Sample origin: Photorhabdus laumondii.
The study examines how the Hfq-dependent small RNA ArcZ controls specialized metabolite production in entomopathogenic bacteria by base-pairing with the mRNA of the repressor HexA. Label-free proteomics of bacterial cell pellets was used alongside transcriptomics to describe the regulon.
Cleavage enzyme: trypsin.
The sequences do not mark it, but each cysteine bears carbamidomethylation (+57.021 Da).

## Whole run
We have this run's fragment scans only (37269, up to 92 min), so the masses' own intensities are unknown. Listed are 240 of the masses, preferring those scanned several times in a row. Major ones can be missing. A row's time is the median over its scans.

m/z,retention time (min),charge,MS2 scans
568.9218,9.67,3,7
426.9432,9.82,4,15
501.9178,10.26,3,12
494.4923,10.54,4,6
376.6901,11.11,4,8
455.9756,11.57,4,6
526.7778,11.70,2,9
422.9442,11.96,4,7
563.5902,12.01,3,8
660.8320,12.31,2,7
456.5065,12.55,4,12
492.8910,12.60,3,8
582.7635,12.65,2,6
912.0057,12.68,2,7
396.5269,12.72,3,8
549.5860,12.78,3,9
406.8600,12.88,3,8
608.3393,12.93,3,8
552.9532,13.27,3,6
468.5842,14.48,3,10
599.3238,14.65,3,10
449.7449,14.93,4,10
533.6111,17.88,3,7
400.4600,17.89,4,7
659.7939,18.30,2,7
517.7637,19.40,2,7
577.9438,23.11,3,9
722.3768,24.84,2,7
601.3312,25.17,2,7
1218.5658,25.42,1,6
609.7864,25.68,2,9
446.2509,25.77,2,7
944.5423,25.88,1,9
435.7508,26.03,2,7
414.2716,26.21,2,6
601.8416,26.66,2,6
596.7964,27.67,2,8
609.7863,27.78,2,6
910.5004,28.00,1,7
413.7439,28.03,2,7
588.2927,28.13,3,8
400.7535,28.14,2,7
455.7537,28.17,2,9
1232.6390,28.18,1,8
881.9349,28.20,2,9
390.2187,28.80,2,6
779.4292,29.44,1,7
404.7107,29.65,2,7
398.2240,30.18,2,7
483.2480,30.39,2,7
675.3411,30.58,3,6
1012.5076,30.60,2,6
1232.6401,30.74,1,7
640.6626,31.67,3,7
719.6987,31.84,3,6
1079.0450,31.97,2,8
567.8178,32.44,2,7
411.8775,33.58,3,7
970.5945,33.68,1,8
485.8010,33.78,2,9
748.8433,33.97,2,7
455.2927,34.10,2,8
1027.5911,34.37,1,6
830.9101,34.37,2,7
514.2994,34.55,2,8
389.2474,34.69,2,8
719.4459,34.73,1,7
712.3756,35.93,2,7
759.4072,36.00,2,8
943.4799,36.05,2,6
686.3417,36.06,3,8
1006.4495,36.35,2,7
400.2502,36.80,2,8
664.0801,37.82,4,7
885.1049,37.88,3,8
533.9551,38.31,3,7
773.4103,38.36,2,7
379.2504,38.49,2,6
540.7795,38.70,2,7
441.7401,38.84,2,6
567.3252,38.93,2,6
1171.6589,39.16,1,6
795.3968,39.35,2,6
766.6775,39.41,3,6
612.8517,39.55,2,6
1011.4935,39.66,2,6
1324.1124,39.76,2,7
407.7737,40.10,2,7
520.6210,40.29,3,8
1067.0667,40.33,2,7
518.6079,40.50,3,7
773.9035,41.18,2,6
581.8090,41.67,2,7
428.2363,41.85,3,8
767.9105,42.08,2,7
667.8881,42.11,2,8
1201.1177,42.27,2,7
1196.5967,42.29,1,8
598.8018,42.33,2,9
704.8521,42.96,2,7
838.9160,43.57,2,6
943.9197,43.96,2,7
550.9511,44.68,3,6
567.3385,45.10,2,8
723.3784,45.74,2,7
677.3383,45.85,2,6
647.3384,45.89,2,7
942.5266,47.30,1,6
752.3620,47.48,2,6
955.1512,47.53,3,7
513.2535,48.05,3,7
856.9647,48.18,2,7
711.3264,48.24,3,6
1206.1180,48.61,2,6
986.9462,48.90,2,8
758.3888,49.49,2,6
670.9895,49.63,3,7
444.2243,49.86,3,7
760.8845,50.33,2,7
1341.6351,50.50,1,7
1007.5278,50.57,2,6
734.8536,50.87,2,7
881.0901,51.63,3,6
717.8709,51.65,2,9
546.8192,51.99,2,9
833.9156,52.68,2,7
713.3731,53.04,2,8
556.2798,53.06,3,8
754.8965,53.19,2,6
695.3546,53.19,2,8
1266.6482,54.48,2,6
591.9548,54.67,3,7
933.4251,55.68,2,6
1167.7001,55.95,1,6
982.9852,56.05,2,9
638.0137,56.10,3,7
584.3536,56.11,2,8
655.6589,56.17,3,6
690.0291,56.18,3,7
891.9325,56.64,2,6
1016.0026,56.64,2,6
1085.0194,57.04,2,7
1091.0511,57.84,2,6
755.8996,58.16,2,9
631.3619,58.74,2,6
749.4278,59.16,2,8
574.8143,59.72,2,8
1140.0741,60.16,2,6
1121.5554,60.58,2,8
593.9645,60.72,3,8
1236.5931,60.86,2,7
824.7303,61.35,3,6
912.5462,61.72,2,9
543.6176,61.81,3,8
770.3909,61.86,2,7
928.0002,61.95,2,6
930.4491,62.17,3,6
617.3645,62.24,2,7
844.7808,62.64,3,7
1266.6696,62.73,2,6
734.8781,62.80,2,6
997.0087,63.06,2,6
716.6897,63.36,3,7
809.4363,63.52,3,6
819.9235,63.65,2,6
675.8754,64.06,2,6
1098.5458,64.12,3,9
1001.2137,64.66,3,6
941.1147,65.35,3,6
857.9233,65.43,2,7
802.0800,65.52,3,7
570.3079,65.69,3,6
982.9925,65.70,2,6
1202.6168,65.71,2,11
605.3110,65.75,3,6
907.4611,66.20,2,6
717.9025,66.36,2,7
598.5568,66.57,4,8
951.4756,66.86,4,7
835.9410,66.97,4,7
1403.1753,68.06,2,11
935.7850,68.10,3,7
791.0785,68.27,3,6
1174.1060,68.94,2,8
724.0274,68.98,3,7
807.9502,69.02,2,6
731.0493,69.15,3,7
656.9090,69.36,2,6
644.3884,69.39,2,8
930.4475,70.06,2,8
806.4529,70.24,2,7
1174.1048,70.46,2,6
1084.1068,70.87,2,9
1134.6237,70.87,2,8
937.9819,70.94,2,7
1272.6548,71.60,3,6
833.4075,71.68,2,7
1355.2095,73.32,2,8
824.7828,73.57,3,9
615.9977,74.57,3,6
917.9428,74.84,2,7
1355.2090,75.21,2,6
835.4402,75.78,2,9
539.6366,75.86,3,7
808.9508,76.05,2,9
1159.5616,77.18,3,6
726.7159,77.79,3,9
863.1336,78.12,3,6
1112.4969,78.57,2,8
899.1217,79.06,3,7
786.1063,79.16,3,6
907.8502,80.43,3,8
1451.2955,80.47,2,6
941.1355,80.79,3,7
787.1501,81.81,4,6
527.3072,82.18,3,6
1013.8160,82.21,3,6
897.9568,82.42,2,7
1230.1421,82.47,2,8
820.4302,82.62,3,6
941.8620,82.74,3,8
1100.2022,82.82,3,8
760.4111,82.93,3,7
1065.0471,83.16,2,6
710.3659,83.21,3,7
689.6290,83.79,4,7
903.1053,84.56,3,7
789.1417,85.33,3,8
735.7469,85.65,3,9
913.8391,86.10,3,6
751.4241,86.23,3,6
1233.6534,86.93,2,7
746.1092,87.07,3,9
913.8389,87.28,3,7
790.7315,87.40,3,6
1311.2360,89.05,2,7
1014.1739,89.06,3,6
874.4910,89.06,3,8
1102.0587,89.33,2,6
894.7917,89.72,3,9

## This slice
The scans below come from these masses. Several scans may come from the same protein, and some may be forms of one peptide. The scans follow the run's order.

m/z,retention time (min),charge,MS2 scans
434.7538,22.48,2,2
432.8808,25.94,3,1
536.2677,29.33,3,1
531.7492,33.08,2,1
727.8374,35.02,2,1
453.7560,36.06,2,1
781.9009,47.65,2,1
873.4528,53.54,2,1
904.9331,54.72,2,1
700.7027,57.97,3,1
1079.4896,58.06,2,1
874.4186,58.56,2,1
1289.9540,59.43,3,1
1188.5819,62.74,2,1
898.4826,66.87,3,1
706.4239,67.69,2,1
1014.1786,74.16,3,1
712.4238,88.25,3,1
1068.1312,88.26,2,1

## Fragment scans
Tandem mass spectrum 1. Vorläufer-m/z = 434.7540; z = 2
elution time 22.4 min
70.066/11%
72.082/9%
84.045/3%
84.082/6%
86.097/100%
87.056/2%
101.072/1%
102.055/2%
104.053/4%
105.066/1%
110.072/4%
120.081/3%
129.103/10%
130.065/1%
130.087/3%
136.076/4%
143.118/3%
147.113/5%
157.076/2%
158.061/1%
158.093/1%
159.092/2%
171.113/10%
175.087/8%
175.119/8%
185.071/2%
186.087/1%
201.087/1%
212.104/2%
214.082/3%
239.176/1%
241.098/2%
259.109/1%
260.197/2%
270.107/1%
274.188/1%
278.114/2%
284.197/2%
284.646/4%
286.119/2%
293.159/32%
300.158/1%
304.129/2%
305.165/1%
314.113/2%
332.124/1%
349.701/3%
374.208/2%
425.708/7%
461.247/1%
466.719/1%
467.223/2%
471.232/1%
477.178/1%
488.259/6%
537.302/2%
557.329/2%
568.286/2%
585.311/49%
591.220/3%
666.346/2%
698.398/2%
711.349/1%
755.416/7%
Ions assigned: y1 +R 175.12 | y4 +NAQ 488.26 | y5 +P 585.31 | y5 2+ 293.16 | y6 +L 698.40 | y6 2+ 349.70 | y7 +G 755.42 | b2 +LG 171.11 | b3 +L 284.20 | y1-NH3 158.09 | y4-NH3 471.23 | y5-NH3 568.29 | y5-NH3 2+ 284.65 | a2 143.12 | internal NA 186.09 | internal PN 212.10 | imm(P) 70.07 | imm(Q-NH3) 84.05 | imm(L/I) 86.10 | imm(N) 87.06 | imm(Q) 101.07
Proposed peptides: {"LGLPNAQR": "firm"}
Protein: Virulence protein (GPY51_19940, A0A6L9JVW7)

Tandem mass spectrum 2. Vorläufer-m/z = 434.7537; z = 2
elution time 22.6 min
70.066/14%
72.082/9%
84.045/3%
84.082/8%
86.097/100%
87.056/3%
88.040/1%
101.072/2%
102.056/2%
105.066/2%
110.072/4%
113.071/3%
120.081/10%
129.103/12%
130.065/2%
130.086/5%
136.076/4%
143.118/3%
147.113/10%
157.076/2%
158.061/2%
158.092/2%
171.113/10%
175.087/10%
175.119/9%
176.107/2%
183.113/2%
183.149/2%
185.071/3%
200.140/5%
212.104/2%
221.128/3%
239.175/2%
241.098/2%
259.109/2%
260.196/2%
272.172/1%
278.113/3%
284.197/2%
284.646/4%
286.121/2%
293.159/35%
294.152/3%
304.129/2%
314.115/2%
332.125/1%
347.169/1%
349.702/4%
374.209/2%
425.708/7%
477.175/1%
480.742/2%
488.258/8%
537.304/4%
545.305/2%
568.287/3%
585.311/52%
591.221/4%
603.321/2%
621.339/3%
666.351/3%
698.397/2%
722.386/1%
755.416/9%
Same precursor as scan 1 and at about the same time. Recurring here: scan 1's b3, y1, y4, y5, y5 2+, y6, y6 2+ and y7.
Ions assigned: y1 +R 175.12 | y4 +NAQ 488.26 | y5 +P 585.31 | y5 2+ 293.16 | y6 +L 698.40 | y6 2+ 349.70 | y7 +G 755.42 | b2 +LG 171.11 | b3 +L 284.20 | y1-NH3 158.09 | y5-NH3 568.29 | y5-NH3 2+ 284.65 | a2 143.12 | internal PN 212.10 | imm(P) 70.07 | imm(Q-NH3) 84.05 | imm(L/I) 86.10 | imm(N) 87.06 | imm(Q) 101.07
Proposed peptides: {"LGLPNAQR": "firm"}
Protein: Virulence protein (GPY51_19940, A0A6L9JVW7)

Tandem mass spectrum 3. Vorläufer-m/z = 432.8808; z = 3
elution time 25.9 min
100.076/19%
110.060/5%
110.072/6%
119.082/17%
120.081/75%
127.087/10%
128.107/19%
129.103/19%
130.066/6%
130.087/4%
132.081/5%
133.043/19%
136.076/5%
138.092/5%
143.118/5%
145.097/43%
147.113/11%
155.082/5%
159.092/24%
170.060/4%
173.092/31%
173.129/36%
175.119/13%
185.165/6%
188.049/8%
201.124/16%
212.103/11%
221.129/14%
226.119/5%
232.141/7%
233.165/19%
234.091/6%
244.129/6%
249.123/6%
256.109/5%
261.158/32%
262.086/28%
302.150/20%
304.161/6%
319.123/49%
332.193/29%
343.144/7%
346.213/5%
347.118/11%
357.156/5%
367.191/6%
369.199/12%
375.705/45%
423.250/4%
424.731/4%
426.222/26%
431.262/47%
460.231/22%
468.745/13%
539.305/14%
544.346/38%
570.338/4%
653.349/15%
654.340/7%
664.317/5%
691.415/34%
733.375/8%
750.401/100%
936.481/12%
Ions assigned: y1 +R 175.12 | y2 +G 232.14 | y3 +H 369.20 | y4 +G 426.22 | y5 +L 539.31 | y6 +N 653.35 | y7 +P 750.40 | y7 2+ 375.71 | y8 +W 936.48 | y8 2+ 468.75 | b2 +VT 201.12 | y7-NH3 733.38 | y7-NH3 2+ 367.19 | y8-NH3 2+ 460.23 | b3-H2O 343.14 | a2 173.13 | imm(H) 110.07 | imm(C(cam)) 133.04 | imm(W) 159.09
Proposed peptides: {"VTCWPNLGHGR": "firm"}
Protein: Virulence protein (GPY51_19940, A0A6L9JVW7)
Further peaks fit a co-eluting peptide: ATFLVANK (2+), giving y1 147.11 | b2 173.09 | y2 261.16 | y3 332.19 | y4 431.26 | y5 544.35 | y6 691.42

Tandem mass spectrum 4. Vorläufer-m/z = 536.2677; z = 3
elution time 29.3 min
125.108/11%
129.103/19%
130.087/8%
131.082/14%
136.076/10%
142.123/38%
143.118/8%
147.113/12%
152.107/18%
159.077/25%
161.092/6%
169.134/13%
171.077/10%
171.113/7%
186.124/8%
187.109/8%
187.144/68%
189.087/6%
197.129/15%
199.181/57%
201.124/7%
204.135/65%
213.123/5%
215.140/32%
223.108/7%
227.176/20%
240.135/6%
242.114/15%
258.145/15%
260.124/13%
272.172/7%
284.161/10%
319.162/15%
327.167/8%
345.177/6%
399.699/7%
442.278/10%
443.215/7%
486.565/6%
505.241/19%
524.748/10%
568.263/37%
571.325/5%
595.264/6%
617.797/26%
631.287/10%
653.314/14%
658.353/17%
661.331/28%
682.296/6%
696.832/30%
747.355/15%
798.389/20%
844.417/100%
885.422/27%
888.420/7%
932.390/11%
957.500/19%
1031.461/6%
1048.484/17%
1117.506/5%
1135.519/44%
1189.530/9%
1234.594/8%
Ions assigned: y1 +K 147.11 | y2 +G 204.14 | y3 +D 319.16 | y4 +W 505.24 | y6 +GV 661.33 | y7 +H 798.39 | y7 2+ 399.70 | y8 +S 885.42 | y8 2+ 443.22 | y9 +Y 1048.48 | y9 2+ 524.75 | y10 +S 1135.52 | y10 2+ 568.26 | y11 +V 1234.59 | y11 2+ 617.80 | y12 2+ +A 653.31 | y13 2+ +S 696.83 | y14 2+ +T 747.36 | b2 +LT 215.14 | y1-H2O 129.10 | y1-NH3 130.09 | y2-H2O 186.12 | y2-NH3 187.11 | y9-NH3 1031.46 | y10-H2O 1117.51 | b2-H2O 197.13 | b3-H2O 284.16 | a2 187.14 | internal SA-CO 131.08 | internal AV-CO 143.12 | internal SA 159.08 | internal TS-CO 161.09 | internal TS-H2O 171.08 | internal AV 171.11 | internal TS 189.09 | internal SAV-H2O 240.14 | internal TSA-H2O 242.11 | internal SAV 258.15 | internal TSA 260.12 | internal SAVS 345.18 | imm(Y) 136.08
Proposed peptides: {"LTSAVSYSHGVWDGK": "firm"}
Protein: Virulence protein (GPY51_19940, A0A6L9JVW7)
Further peaks fit a co-eluting peptide: ILGESEGLPR (2+), giving b2 227.18 | y2 272.17 | y4 442.28 | y5 571.33 | y6 658.35 | y8 844.42 | y9 957.50

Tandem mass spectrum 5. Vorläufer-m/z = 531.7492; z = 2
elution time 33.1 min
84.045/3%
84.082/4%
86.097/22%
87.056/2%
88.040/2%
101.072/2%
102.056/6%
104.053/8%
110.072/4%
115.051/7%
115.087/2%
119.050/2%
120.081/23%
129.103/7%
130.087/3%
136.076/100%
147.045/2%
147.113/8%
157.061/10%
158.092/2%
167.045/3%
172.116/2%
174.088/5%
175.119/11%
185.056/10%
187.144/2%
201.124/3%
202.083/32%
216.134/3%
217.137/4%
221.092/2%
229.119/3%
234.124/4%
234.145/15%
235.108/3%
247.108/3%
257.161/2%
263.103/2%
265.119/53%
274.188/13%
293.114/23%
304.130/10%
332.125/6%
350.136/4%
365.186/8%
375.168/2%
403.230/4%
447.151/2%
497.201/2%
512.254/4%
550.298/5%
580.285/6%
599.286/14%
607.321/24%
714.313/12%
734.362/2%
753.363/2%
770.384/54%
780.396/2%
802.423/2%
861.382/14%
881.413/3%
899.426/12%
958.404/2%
Ions assigned: y1 +R 175.12 | y2 +V 274.19 | y3 +E 403.23 | y4 +F 550.30 | y5 +G 607.32 | y6 +Y 770.38 | y7 +E 899.43 | b2 +YE 293.11 | y1-NH3 158.09 | y2-NH3 257.16 | y6-NH3 753.36 | y7-H2O 881.41 | a2 265.12 | internal EV-CO 201.12 | internal YG 221.09 | internal EV 229.12 | internal EYG-H2O 332.13 | internal EYG 350.14 | internal EYGF 497.20 | imm(E-H2O) 84.05 | imm(E) 102.06 | imm(F) 120.08 | imm(Y) 136.08
Proposed peptides: {"YEYGFEVR": "firm"}
Protein: Virulence protein (GPY51_19940, A0A6L9JVW7)

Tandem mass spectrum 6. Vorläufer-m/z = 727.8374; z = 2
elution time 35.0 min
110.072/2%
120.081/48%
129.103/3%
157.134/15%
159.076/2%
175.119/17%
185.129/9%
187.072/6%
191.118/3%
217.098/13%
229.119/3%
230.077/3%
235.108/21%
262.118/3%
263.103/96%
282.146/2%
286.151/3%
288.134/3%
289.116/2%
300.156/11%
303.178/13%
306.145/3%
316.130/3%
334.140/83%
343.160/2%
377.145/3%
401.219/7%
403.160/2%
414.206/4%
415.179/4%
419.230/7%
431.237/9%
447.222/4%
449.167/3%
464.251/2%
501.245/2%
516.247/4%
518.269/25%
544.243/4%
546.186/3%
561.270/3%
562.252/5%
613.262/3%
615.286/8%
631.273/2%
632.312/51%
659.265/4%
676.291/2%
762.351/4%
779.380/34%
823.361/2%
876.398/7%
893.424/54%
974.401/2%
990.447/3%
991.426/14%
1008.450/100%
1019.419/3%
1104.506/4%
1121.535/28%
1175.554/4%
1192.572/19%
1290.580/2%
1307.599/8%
Ions assigned: y1 +R 175.12 | y2 +Q 303.18 | y3 +Q 431.24 | y4 +S 518.27 | y5 +N 632.31 | y6 +F 779.38 | y7 +N 893.42 | y8 +D 1008.45 | y9 +L 1121.54 | y9 2+ 561.27 | y10 +A 1192.57 | y11 +D 1307.60 | b2 +FD 263.10 | b3 +A 334.14 | b4 +L 447.22 | b5 +D 562.25 | b6 +N 676.29 | b7 +F 823.36 | y2-NH3 286.15 | y3-NH3 414.21 | y4-NH3 501.25 | y5-NH3 615.29 | y6-NH3 762.35 | y7-NH3 876.40 | y8-H2O 990.45 | y8-NH3 991.43 | y9-NH3 1104.51 | y10-NH3 1175.55 | y11-NH3 1290.58 | b3-H2O 316.13 | b5-H2O 544.24 | b6-NH3 659.27 | a2 235.11 | a3 306.15 | a4 419.23 | internal AL-CO 157.13 | internal DA-CO 159.08 | internal AL 185.13 | internal DA 187.07 | internal LD 229.12 | internal DN 230.08 | internal NF 262.12 | internal DAL 300.16 | internal LDN 343.16 | internal DNF 377.15 | internal DALD 415.18 | imm(F) 120.08
Proposed peptides: {"FDALDNFNSQQR": "firm"}
Protein: Virulence protein (GPY51_19940, A0A6L9JVW7)

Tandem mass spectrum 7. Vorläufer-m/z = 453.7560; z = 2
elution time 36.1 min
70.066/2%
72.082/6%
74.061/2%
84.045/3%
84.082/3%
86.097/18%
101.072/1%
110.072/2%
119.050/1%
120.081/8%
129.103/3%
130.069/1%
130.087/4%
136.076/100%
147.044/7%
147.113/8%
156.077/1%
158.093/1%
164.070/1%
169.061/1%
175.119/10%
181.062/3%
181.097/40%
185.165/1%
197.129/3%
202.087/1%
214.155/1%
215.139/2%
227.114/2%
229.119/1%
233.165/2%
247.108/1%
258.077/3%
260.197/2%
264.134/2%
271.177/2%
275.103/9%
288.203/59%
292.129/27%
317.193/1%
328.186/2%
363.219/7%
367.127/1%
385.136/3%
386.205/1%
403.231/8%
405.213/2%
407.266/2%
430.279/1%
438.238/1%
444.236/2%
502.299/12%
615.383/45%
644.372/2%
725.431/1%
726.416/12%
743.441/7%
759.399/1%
Ions assigned: y1 +R 175.12 | y2 +L 288.20 | y3 +D 403.23 | y4 +V 502.30 | y5 +L 615.38 | y6 +Q 743.44 | b2 +YQ 292.13 | b3 +L 405.21 | y1-NH3 158.09 | y2-NH3 271.18 | y3-NH3 386.21 | y6-H2O 725.43 | y6-NH3 726.42 | y6-H2O 2+ 363.22 | b2-NH3 275.10 | a2 264.13 | internal DL 229.12 | internal LVD 328.19 | imm(V) 72.08 | imm(Q-NH3) 84.05 | imm(L/I) 86.10 | imm(Q) 101.07 | imm(Y) 136.08
Proposed peptides: {"YQLVDLR": "firm"}
Protein: Virulence protein (GPY51_19940, A0A6L9JVW7)

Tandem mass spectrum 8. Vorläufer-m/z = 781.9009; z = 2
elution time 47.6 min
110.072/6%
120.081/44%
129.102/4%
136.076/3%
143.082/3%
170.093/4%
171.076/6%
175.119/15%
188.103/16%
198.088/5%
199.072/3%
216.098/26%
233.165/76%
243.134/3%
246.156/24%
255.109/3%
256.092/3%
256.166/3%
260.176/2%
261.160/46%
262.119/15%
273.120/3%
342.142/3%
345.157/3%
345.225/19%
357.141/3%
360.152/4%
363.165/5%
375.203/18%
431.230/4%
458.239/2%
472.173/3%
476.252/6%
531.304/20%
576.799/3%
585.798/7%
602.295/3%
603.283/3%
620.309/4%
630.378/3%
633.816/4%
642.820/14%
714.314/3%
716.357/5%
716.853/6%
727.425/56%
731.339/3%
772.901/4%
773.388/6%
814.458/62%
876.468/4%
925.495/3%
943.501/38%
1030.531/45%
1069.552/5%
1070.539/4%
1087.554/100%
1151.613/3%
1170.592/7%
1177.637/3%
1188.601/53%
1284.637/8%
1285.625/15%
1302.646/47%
Ions assigned: y1 +R 175.12 | y2 +A 246.16 | y3 +V 345.23 | y4 +W 531.30 | y5 +V 630.38 | y6 +P 727.43 | y7 +S 814.46 | y8 +E 943.50 | y9 +S 1030.53 | y10 +G 1087.55 | y11 +T 1188.60 | y12 +N 1302.65 | b2 +LF 261.16 | b3 +N 375.20 | b4 +T 476.25 | b6 +GS 620.31 | y8-H2O 925.50 | y10-H2O 1069.55 | y11-H2O 1170.59 | y11-H2O 2+ 585.80 | y12-H2O 1284.64 | y12-NH3 1285.63 | y12-H2O 2+ 642.82 | y13-H2O 2+ 716.36 | y13-NH3 2+ 716.85 | b4-H2O 458.24 | b6-H2O 602.30 | b6-NH3 603.28 | b7-H2O 731.34 | a2 233.17 | parent-H2O 2+ 772.90 | parent-NH3 2+ 773.39 | internal NT-CO 188.10 | internal NT-H2O 198.09 | internal NT 216.10 | internal NTG-H2O 255.11 | internal FN 262.12 | internal NTG 273.12 | internal FNT-H2O 345.16 | internal NTGS 360.15 | internal FNT 363.17 | imm(F) 120.08 | y10-H2O iso1 1070.54
Proposed peptides: {"LFNTGSESPVWVAR": "firm"}
Protein: Virulence protein (GPY51_19940, A0A6L9JVW7)

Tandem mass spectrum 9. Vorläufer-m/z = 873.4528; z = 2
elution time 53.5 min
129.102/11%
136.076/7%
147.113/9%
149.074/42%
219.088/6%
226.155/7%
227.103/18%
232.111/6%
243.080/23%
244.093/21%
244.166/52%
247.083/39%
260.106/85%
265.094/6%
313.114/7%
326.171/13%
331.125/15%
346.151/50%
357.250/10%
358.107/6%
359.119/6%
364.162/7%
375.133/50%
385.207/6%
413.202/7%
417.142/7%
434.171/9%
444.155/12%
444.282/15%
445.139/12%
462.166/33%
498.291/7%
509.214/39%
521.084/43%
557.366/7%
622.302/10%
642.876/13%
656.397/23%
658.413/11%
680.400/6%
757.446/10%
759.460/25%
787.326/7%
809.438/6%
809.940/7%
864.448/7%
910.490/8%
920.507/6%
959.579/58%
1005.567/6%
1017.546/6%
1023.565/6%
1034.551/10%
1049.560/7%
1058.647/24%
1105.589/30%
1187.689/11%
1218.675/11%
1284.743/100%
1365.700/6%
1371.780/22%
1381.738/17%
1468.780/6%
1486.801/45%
Ions assigned: y1 +K 147.11 | y2 +P 244.17 | y3 +L 357.25 | y4 +S 444.28 | y5 +L 557.37 | y6 +T 658.41 | y7 +T 759.46 | y9 +SI 959.58 | y10 +V 1058.65 | y11 +E 1187.69 | y12 +P 1284.74 | y12 2+ 642.88 | y13 +S 1371.78 | y14 +D 1486.80 | b2 +MQ 260.11 | b3 +D 375.13 | b4 +S 462.17 | b7 +PEV 787.33 | y1-H2O 129.10 | y2-H2O 226.16 | y14-H2O 1468.78 | b2-NH3 243.08 | b3-NH3 358.11 | b4-H2O 444.16 | b4-NH3 445.14 | a2 232.11 | a4 434.17 | parent-H2O 2+ 864.45 | internal PE 227.10 | internal QD 244.09 | internal QDS-H2O 313.11 | internal PEV 326.17 | internal QDS 331.13 | internal SPEV 413.20
Proposed peptides: {"MQDSPEVSITTLSLPK": "firm"}
Protein: Virulence protein (GPY51_19940, A0A6L9JVW7)

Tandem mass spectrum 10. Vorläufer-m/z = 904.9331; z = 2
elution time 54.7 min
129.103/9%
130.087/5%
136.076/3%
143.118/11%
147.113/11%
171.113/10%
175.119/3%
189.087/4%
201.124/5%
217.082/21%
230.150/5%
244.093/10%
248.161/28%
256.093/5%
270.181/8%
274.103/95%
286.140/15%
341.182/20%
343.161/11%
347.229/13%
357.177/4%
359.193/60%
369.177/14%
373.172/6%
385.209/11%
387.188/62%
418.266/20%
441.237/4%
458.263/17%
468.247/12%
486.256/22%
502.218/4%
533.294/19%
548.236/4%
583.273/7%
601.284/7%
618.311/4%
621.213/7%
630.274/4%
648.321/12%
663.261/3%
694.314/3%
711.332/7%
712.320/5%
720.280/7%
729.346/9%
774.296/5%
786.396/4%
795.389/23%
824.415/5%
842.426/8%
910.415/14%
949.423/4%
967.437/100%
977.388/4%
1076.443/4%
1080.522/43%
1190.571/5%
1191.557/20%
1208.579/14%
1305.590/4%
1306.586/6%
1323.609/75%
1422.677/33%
Ions assigned: y1 +R 175.12 | y10 1305.59 | b2 +QD 244.09 | b3 +I 357.18 | b7 910.42 | b10 2+ +EYG 630.27 | y3-H2O 385.21 | y9-NH3 2+ 601.28 | b6-H2O 729.35 | imm(Y) 136.08 | y10 iso1 1306.59
Proposed peptides: {"QDIFSRYEYGFEVR": "fair"}
Protein: Virulence protein (GPY51_19940, A0A6L9JVW7), if the peptide is right

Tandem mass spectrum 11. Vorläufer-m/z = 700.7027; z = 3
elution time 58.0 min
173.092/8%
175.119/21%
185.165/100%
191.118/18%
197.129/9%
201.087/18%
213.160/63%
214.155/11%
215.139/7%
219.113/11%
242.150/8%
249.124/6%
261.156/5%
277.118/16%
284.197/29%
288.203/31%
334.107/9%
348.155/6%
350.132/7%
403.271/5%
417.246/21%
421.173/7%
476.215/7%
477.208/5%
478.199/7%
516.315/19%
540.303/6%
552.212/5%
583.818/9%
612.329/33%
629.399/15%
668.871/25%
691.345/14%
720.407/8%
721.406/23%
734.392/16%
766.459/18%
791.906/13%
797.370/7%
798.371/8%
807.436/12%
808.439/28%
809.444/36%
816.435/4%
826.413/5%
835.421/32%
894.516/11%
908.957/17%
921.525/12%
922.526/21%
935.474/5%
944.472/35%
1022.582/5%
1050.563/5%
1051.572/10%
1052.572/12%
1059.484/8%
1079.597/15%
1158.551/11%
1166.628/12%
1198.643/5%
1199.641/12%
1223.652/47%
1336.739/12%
Ions assigned: y1 +R 175.12 | y2 +I 288.20 | y3 +E 417.25 | y4 +V 516.32 | y5 +L 629.40 | y6 +H 766.46 | y7 +Q 894.52 | y8 +Q 1022.58 | y9 +G 1079.60 | y9 2+ 540.30 | y10 +S 1166.63 | y10 2+ 583.82 | y11 +G 1223.65 | y11 2+ 612.33 | y12 +L 1336.74 | y12 2+ 668.87 | y13 2+ +M 734.39 | y14 2+ +D 791.91 | y15 2+ +S 835.42 | y16 2+ +F 908.96 | y17 2+ +A 944.47 | b2 +LV 213.16 | b3 +A 284.20 | y15-H2O 2+ 826.41 | y17-H2O 2+ 935.47 | a2 185.17 | parent 2+ 1050.56 | internal AF-CO 191.12 | internal AF 219.11 | internal SDM 334.11 | internal FSD 350.13 | internal AFSD 421.17
Proposed peptides: {"LVAFSDMLGSGQQHLVEIR": "firm"}
Protein: Virulence protein (GPY51_19940, A0A6L9JVW7)

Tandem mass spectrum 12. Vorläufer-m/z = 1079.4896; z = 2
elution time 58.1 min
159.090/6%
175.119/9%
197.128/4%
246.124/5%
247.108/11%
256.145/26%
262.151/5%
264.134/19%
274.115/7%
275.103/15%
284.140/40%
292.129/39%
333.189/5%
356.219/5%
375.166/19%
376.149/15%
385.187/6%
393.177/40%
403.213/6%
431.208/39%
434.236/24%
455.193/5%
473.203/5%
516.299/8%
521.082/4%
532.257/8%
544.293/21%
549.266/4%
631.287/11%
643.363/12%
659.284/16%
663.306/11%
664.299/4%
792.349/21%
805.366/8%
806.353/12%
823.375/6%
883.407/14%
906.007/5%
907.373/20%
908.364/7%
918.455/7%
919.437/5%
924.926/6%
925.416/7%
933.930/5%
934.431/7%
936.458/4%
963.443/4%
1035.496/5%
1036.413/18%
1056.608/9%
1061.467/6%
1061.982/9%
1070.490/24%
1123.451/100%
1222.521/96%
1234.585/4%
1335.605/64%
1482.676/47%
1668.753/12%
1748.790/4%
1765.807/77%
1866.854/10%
Ions assigned: y1 +R 175.12 | y2 +S 262.15 | y3 +A 333.19 | y4 +T 434.24 | y5 +D 549.27 | y6 +N 663.31 | y7 +E 792.35 | y8 +D 907.37 | y9 +E 1036.41 | y10 +S 1123.45 | y11 +V 1222.52 | y12 +I 1335.61 | y13 +F 1482.68 | y14 +W 1668.75 | y15 +P 1765.81 | y15 2+ 883.41 | y16 +T 1866.85 | y16 2+ 933.93 | b2 +QY 292.13 | b3 +T 393.18 | b6 +PWF 823.38 | b7 +I 936.46 | y15-NH3 1748.79 | y16-H2O 2+ 924.93 | y16-NH3 2+ 925.42 | b2-NH3 275.10 | b3-H2O 375.17 | b3-NH3 376.15 | b4-NH3 473.20 | b5-NH3 659.28 | b6-H2O 805.37 | b6-NH3 806.35 | b7-H2O 918.46 | b7-NH3 919.44 | b10-NH3 1234.59 | a2 264.13 | parent-H2O 2+ 1070.49 | internal PW-CO 256.15 | internal PW 284.14 | internal TPW 385.19 | internal PWF 431.21 | internal TPWF 532.26 | internal PWFI 544.29 | internal PWFIV 643.36 | imm(W) 159.09 | y6 iso1 664.30 | y8 iso1 908.36 | y16 2+ iso1 934.43
Proposed peptides: {"QYTPWFIVSEDENDTASR": "firm"}
Protein: Virulence protein (GPY51_19940, A0A6L9JVW7)

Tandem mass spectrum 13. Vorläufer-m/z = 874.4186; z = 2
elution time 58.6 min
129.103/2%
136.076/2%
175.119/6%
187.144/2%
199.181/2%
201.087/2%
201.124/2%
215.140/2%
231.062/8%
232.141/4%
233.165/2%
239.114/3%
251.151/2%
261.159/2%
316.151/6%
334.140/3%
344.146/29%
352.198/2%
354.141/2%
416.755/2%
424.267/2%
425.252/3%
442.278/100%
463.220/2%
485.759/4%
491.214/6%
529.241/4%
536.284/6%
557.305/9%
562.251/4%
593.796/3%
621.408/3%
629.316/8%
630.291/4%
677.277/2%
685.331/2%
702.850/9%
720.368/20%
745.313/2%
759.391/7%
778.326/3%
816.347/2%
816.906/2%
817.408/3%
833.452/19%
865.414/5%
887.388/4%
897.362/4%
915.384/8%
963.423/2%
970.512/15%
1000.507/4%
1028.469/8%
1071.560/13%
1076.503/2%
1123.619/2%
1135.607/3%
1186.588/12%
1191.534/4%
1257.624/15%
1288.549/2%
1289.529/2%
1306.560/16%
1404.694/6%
Ions assigned: y1 +R 175.12 | y2 +G 232.14 | y4 +PL 442.28 | y5 +D 557.31 | y6 +Y 720.37 | y7 +L 833.45 | y8 +H 970.51 | y8 2+ 485.76 | y9 +T 1071.56 | y9 2+ 536.28 | y10 +D 1186.59 | y10 2+ 593.80 | y11 +A 1257.62 | y11 2+ 629.32 | y12 +F 1404.69 | y12 2+ 702.85 | y13 2+ +L 759.39 | y14 2+ +D 816.91 | b2 +DD 231.06 | b3 +L 344.15 | b4 +F 491.21 | b5 +A 562.25 | b6 +D 677.28 | b7 +T 778.33 | b8 +H 915.38 | b9 +L 1028.47 | b10 +Y 1191.53 | b11 +D 1306.56 | y4-H2O 424.27 | y4-NH3 425.25 | b11-H2O 1288.55 | a3 316.15 | a4 463.22 | a8 887.39 | parent-H2O 2+ 865.41 | internal LF-CO 233.17 | internal TH 239.11 | internal HL 251.15 | internal LF 261.16 | internal FAD 334.14 | internal THL 352.20 | internal DTH 354.14 | internal HLYD 529.24 | imm(Y) 136.08 | y14 2+ iso1 817.41
Proposed peptides: {"DDLFADTHLYDPLGR": "firm"}
Protein: Virulence protein (GPY51_19940, A0A6L9JVW7)

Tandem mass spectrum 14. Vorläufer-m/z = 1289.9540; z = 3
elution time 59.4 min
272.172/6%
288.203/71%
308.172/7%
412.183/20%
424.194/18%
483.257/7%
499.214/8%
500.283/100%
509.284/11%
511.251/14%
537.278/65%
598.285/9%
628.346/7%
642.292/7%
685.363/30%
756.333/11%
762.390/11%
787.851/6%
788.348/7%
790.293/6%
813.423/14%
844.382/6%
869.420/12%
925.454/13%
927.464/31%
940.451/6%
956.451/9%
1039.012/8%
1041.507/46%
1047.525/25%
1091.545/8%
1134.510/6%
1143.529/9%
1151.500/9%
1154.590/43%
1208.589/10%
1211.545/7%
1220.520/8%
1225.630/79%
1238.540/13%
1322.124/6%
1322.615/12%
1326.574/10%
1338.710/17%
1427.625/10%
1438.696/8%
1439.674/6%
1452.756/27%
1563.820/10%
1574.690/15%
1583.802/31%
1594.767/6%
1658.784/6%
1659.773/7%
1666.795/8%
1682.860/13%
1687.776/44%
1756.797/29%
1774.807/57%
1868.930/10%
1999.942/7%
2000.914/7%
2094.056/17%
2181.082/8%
Ions assigned: y2 +IR 288.20 | y4 +PD 500.28 | y5 +Q 628.35 | y6 +G 685.36 | y7 +Q 813.42 | y8 +N 927.46 | y9 +N 1041.51 | y10 +L 1154.59 | y11 +A 1225.63 | y12 +I 1338.71 | y13 +N 1452.76 | y14 +M 1583.80 | y15 +V 1682.86 | y17 +GE 1868.93 | y19 +PQ 2094.06 | y19 2+ 1047.53 | y20 +S 2181.08 | b4 424.19 | b5 +I 537.28 | b7 +PQ 762.39 | b8 +Y 925.45 | b11 +GND 1211.55 | b12 +D 1326.57 | b13 +T 1427.63 | b14 +F 1574.69 | b14 2+ 787.85 | b15 +L 1687.78 | b15 2+ 844.38 | b16 +S 1774.81 | b24 2+ 1322.12 | y4-NH3 483.26 | y19-NH3 2+ 1039.01 | b16-H2O 1756.80 | b21-NH3 2+ 1134.51 | a5 509.28 | a15 1659.77 | internal HGI 308.17 | internal PQGE 412.18 | internal PQGEV 511.25 | internal PQGEVM 642.29 | b14 2+ iso1 788.35 | b24 2+ iso1 1322.62
Proposed peptides: {"TQHGIPQYGNDDTFLSPQGEVMNIALNNQGQPDIR": "firm"}
Protein: Virulence protein (GPY51_19940, A0A6L9JVW7)

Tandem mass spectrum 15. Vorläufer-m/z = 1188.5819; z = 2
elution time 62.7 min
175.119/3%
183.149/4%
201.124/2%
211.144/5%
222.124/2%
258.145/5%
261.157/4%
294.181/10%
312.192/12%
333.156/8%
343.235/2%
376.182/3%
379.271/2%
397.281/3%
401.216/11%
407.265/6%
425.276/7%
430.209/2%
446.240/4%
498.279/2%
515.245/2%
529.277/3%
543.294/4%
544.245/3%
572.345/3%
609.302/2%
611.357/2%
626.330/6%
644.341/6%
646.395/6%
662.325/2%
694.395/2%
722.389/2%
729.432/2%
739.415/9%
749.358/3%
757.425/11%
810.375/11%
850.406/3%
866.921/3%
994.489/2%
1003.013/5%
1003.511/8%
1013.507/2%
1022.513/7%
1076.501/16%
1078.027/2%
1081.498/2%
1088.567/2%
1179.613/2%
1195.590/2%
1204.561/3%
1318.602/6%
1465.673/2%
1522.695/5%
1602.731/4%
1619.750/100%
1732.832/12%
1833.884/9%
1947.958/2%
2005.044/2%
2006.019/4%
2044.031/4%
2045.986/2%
Ions assigned: y1 +R 175.12 | y3 +PE 401.22 | y5 +FN 662.33 | y6 +S 749.36 | y7 +T 850.41 | y9 +PE 1076.50 | y10 +Q 1204.56 | y11 +N 1318.60 | y12 +F 1465.67 | y13 +G 1522.70 | y14 +P 1619.75 | y14 2+ 810.38 | y15 +L 1732.83 | y15 2+ 866.92 | y16 +T 1833.88 | y18 +PL 2044.03 | y18 2+ 1022.51 | b3 +FGQ 333.16 | b4 +P 430.21 | b5 +L 543.29 | b6 +T 644.34 | b7 +L 757.43 | y14-NH3 1602.73 | y18-H2O 2+ 1013.51 | y19-NH3 2+ 1078.03 | b6-H2O 626.33 | b7-H2O 739.42 | a7 729.43 | internal PL-CO 183.15 | internal PL 211.14 | internal PLT-H2O 294.18 | internal PLT 312.19 | internal PLTL 425.28 | internal PGFNQ 544.25
Proposed peptides: {"FGQPLTLPGFNQPETSFNPER": "firm"}
Protein: Virulence protein (GPY51_19940, A0A6L9JVW7)

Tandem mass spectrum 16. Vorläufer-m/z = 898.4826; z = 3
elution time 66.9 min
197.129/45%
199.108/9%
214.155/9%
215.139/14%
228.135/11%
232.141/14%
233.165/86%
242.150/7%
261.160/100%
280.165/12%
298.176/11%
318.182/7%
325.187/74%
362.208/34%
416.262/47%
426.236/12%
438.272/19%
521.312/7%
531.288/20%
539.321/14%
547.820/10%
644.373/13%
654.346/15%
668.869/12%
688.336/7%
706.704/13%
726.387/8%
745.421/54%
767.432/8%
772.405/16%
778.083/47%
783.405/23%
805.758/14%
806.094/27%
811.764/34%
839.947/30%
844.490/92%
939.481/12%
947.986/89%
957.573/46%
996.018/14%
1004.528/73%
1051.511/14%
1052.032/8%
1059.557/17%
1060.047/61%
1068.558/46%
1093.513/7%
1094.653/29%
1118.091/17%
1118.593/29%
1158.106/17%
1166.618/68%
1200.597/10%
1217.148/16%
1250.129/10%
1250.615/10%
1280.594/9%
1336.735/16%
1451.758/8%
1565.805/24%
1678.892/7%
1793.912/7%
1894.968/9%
Ions assigned: y2 +GR 232.14 | y4 +AL 416.26 | y5 +D 531.29 | y6 +L 644.37 | y7 +T 745.42 | y8 +V 844.49 | y9 +I 957.57 | y10 2+ +H 547.82 | y12 +NQ 1336.74 | y12 2+ 668.87 | y13 +D 1451.76 | y13 2+ 726.39 | y14 +N 1565.81 | y14 2+ 783.41 | y15 +I 1678.89 | y15 2+ 839.95 | y16 +D 1793.91 | y17 +T 1894.97 | y17 2+ 947.99 | y18 2+ +L 1004.53 | y19 2+ +Q 1068.56 | y20 2+ +V 1118.09 | y21 2+ +P 1166.62 | y21 3+ 778.08 | y22 2+ +T 1217.15 | y22 3+ 811.76 | b2 +FL 261.16 | b3 +T 362.21 | y17-NH3 2+ 939.48 | y18-NH3 2+ 996.02 | y19-H2O 2+ 1059.56 | y19-NH3 2+ 1060.05 | y21-NH3 2+ 1158.11 | a2 233.17 | internal PV 197.13 | internal TP 199.11 | internal QL-CO 214.16 | internal LT 215.14 | internal VQ 228.14 | internal QL 242.15 | internal TPV-H2O 280.17 | internal TPV 298.18 | internal PVQ 325.19 | internal TPVQ 426.24 | internal PVQL 438.27 | internal PVQLT 539.32 | internal PVQLTD 654.35 | y20 2+ iso1 1118.59
Proposed peptides: {"FLTPVQLTDINDNQHIVTLDALGR": "firm"}
Protein: Virulence protein (GPY51_19940, A0A6L9JVW7)

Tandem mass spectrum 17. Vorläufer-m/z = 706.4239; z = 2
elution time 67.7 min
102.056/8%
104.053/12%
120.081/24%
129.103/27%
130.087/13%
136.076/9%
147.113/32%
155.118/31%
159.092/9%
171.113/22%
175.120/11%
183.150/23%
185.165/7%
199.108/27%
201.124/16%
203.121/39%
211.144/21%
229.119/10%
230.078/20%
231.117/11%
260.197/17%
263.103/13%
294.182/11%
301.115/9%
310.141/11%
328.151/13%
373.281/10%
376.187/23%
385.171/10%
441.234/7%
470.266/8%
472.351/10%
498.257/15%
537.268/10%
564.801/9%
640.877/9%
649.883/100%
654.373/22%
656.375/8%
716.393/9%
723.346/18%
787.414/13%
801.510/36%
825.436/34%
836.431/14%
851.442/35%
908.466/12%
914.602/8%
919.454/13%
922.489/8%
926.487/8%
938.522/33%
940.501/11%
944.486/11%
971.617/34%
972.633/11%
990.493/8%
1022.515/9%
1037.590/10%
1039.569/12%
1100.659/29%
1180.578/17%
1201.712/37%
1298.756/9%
Ions assigned: y1 +K 147.11 | y2 +L 260.20 | y3 +L 373.28 | y4 +V 472.35 | y7 +SLE 801.51 | y8 +I 914.60 | y9 +G 971.62 | y10 +E 1100.66 | y11 +T 1201.71 | y12 +P 1298.76 | y12 2+ 649.88 | b2 +IP 211.14 | b4 +TE 441.23 | b5 +G 498.26 | b9 940.50 | b10 +V 1039.57 | y1-H2O 129.10 | y1-NH3 130.09 | y12-H2O 2+ 640.88 | b3-H2O 294.18 | b9-H2O 922.49 | a2 183.15 | a5 470.27 | internal GI 171.11 | internal PT 199.11 | internal IS 201.12 | internal EV 229.12 | internal PTE-H2O 310.14 | internal PTE 328.15 | internal PTEG 385.17 | imm(E) 102.06 | y9 iso1 972.63
Proposed peptides: {"IPTEGISLEVLLK": "firm"}
Protein: Virulence protein (GPY51_19940, A0A6L9JVW7)

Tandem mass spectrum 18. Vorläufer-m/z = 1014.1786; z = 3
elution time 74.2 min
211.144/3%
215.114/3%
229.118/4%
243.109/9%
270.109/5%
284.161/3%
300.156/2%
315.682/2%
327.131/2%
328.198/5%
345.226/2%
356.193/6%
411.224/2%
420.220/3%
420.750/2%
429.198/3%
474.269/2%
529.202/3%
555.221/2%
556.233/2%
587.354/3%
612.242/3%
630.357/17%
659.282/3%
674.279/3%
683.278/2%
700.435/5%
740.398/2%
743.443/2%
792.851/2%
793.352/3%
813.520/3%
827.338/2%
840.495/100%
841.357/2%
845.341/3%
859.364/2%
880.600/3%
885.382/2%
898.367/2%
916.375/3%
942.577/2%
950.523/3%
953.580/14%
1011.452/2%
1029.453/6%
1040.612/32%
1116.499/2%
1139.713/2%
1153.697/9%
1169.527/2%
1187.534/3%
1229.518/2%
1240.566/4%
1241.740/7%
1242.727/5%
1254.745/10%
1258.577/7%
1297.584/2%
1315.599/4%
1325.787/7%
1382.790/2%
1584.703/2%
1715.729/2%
Ions assigned: y4 420.22 | y6 +PL 630.36 | y6 2+ 315.68 | y7 +L 743.44 | y8 +P 840.50 | y8 2+ 420.75 | y9 +L 953.58 | y10 +S 1040.61 | y11 +L 1153.70 | y12 +T 1254.75 | y13 +A 1325.79 | b4 243.11 | b5 +I 356.19 | b8 +N[Deamidated]GM 659.28 | b10 +GE 845.34 | b13 +ALS 1116.50 | b14 +A 1187.53 | b15 +A 1258.58 | b16 +G 1315.60 | b19 +PDG 1584.70 | b20 +M 1715.73 | y2-NH3 215.11 | b10-H2O 827.34 | b11-H2O 898.37 | b12-H2O 1011.45 | b14-H2O 1169.53 | b15-H2O 1240.57 | b16-H2O 1297.58 | a5 328.20 | internal LP 211.14 | internal IN[Deamidated] 229.12 | internal GPD 270.11 | internal AIN[Deamidated] 300.16 | internal GPDG 327.13
Proposed peptides: {"GGGAIN[Deamidated]GMGEALSAAGPDGMATLSLPLPLSTGR": "good"}
Protein: Virulence protein (GPY51_19940, A0A6L9JVW7)

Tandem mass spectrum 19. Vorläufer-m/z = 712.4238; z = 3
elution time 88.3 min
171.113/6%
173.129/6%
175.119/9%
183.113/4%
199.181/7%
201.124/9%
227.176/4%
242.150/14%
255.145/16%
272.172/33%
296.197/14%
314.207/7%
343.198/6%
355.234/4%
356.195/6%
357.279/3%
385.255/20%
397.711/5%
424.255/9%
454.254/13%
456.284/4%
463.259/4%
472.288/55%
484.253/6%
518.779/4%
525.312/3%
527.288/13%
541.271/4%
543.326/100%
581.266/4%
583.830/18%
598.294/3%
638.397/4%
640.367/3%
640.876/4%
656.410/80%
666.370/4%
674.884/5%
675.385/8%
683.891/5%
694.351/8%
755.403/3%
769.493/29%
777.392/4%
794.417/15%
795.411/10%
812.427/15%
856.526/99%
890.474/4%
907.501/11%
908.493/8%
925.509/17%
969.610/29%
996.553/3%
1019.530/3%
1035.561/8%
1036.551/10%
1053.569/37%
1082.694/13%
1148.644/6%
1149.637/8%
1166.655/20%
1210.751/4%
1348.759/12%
Ions assigned: y1 +R 175.12 | y2 +P 272.17 | y3 +I 385.26 | y4 +S 472.29 | y5 +A 543.33 | y6 +L 656.41 | y7 +L 769.49 | y8 +S 856.53 | y9 +I 969.61 | y10 +L 1082.69 | y11 +Q 1210.75 | b2 +GI 171.11 | b4 +GQ 356.20 | b5 +Q 484.25 | b6 +N 598.29 | b8 +LT 812.43 | b9 +I 925.51 | b10 +Q 1053.57 | b11 +L 1166.66 | y2-NH3 255.15 | y5-H2O 525.31 | y6-H2O 638.40 | b6-NH3 581.27 | b7-NH3 694.35 | b8-H2O 794.42 | b9-H2O 907.50 | b9-NH3 908.49 | b10-H2O 1035.56 | b10-NH3 1036.55 | b11-H2O 1148.64 | b11-NH3 1149.64 | b13-H2O 1348.76 | internal IS-CO 173.13 | internal IS-H2O 183.11 | internal LI-CO 199.18 | internal IS 201.12 | internal LI 227.18 | internal IQ 242.15 | internal LIS-H2O 296.20 | internal LIS 314.21 | internal TIQ 343.20 | internal IQL 355.23 | internal LTIQ 456.28 | b8-H2O iso1 795.41
Proposed peptides: {"GIGQQNLTIQLISLLASIPR": "firm"}
Protein: Virulence protein (GPY51_19940, A0A6L9JVW7)

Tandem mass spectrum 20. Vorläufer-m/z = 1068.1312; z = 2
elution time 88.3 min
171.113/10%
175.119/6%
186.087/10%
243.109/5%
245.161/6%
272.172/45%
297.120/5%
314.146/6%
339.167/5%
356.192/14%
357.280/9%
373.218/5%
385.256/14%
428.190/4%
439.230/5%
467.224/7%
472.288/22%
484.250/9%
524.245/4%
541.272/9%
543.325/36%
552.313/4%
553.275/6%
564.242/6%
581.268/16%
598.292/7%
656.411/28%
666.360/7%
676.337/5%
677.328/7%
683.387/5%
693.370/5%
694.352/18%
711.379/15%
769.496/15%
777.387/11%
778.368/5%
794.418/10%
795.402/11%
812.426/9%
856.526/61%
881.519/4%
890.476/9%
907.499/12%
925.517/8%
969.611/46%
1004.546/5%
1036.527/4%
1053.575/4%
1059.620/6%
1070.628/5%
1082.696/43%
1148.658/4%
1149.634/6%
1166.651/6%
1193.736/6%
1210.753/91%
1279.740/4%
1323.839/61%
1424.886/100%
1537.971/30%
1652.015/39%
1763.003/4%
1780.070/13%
Same neutral mass as scan 19, in a different charge state and at about the same time. The peaks in common include that scan's y4, y5, y6, y7, y8, y9, y10 and y11.
Ions assigned: y1 +R 175.12 | y2 +P 272.17 | y3 +I 385.26 | y4 +S 472.29 | y5 +A 543.33 | y6 +L 656.41 | y7 +L 769.50 | y8 +S 856.53 | y9 +I 969.61 | y10 +L 1082.70 | y11 +Q 1210.75 | y12 +I 1323.84 | y13 +T 1424.89 | y14 +L 1537.97 | y15 +N 1652.02 | y16 +Q 1780.07 | b2 +GI 171.11 | b4 +GQ 356.19 | b5 +Q 484.25 | b6 +N 598.29 | b7 +L 711.38 | b8 +T 812.43 | b9 +I 925.52 | b10 +Q 1053.58 | b11 +L 1166.65 | b12 +I 1279.74 | y11-NH3 1193.74 | b4-NH3 339.17 | b5-NH3 467.22 | b6-NH3 581.27 | b7-H2O 693.37 | b7-NH3 694.35 | b8-H2O 794.42 | b8-NH3 795.40 | b9-H2O 907.50 | b11-NH3 1149.63 | a7 683.39 | parent-NH3 2+ 1059.62 | internal GQ 186.09 | internal QN 243.11 | internal GQQ 314.15 | internal GQQN 428.19
Proposed peptides: {"GIGQQNLTIQLISLLASIPR": "firm"}
Protein: Virulence protein (GPY51_19940, A0A6L9JVW7)

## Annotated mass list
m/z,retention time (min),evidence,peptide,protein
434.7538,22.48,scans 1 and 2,LGLPNAQR,Virulence protein (A0A6L9JVW7)
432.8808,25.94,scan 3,VTCWPNLGHGR,Virulence protein (A0A6L9JVW7)
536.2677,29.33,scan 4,LTSAVSYSHGVWDGK,Virulence protein (A0A6L9JVW7)
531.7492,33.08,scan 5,YEYGFEVR,Virulence protein (A0A6L9JVW7)
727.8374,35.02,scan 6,FDALDNFNSQQR,Virulence protein (A0A6L9JVW7)
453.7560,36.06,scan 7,YQLVDLR,Virulence protein (A0A6L9JVW7)
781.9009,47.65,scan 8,LFNTGSESPVWVAR,Virulence protein (A0A6L9JVW7)
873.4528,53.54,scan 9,MQDSPEVSITTLSLPK,Virulence protein (A0A6L9JVW7)
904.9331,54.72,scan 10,QDIFSRYEYGFEVR (uncertain),"Virulence protein (A0A6L9JVW7), if the peptide is right"
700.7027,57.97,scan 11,LVAFSDMLGSGQQHLVEIR,Virulence protein (A0A6L9JVW7)
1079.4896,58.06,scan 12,QYTPWFIVSEDENDTASR,Virulence protein (A0A6L9JVW7)
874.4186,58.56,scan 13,DDLFADTHLYDPLGR,Virulence protein (A0A6L9JVW7)
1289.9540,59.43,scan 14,TQHGIPQYGNDDTFLSPQGEVMNIALNNQGQPDIR,Virulence protein (A0A6L9JVW7)
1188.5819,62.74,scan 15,FGQPLTLPGFNQPETSFNPER,Virulence protein (A0A6L9JVW7)
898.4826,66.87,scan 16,FLTPVQLTDINDNQHIVTLDALGR,Virulence protein (A0A6L9JVW7)
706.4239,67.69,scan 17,IPTEGISLEVLLK,Virulence protein (A0A6L9JVW7)
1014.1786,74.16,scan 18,GGGAIN[Deamidated]GMGEALSAAGPDGMATLSLPLPLSTGR,Virulence protein (A0A6L9JVW7)
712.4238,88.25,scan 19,GIGQQNLTIQLISLLASIPR,Virulence protein (A0A6L9JVW7)
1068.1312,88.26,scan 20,GIGQQNLTIQLISLLASIPR,Virulence protein (A0A6L9JVW7)

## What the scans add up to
- Scans 1, 2, 3, 4, 5, 6, 7, 8, 9, 11, 12, 13, 14, 15, 16, 17, 18, 19 and 20: 17 peptides of Virulence protein (GPY51_19940, A0A6L9JVW7). These scans cover residues 1-49, 83-117, 302-309, 393-411, 565-583, 587-618, 769-783, 1014-1021, 1032-1044, 1123-1136, 1193-1216, 1310-1329, 1437-1451 and 1466-1483 of its 1485 residues. Scan 10 may belong here too.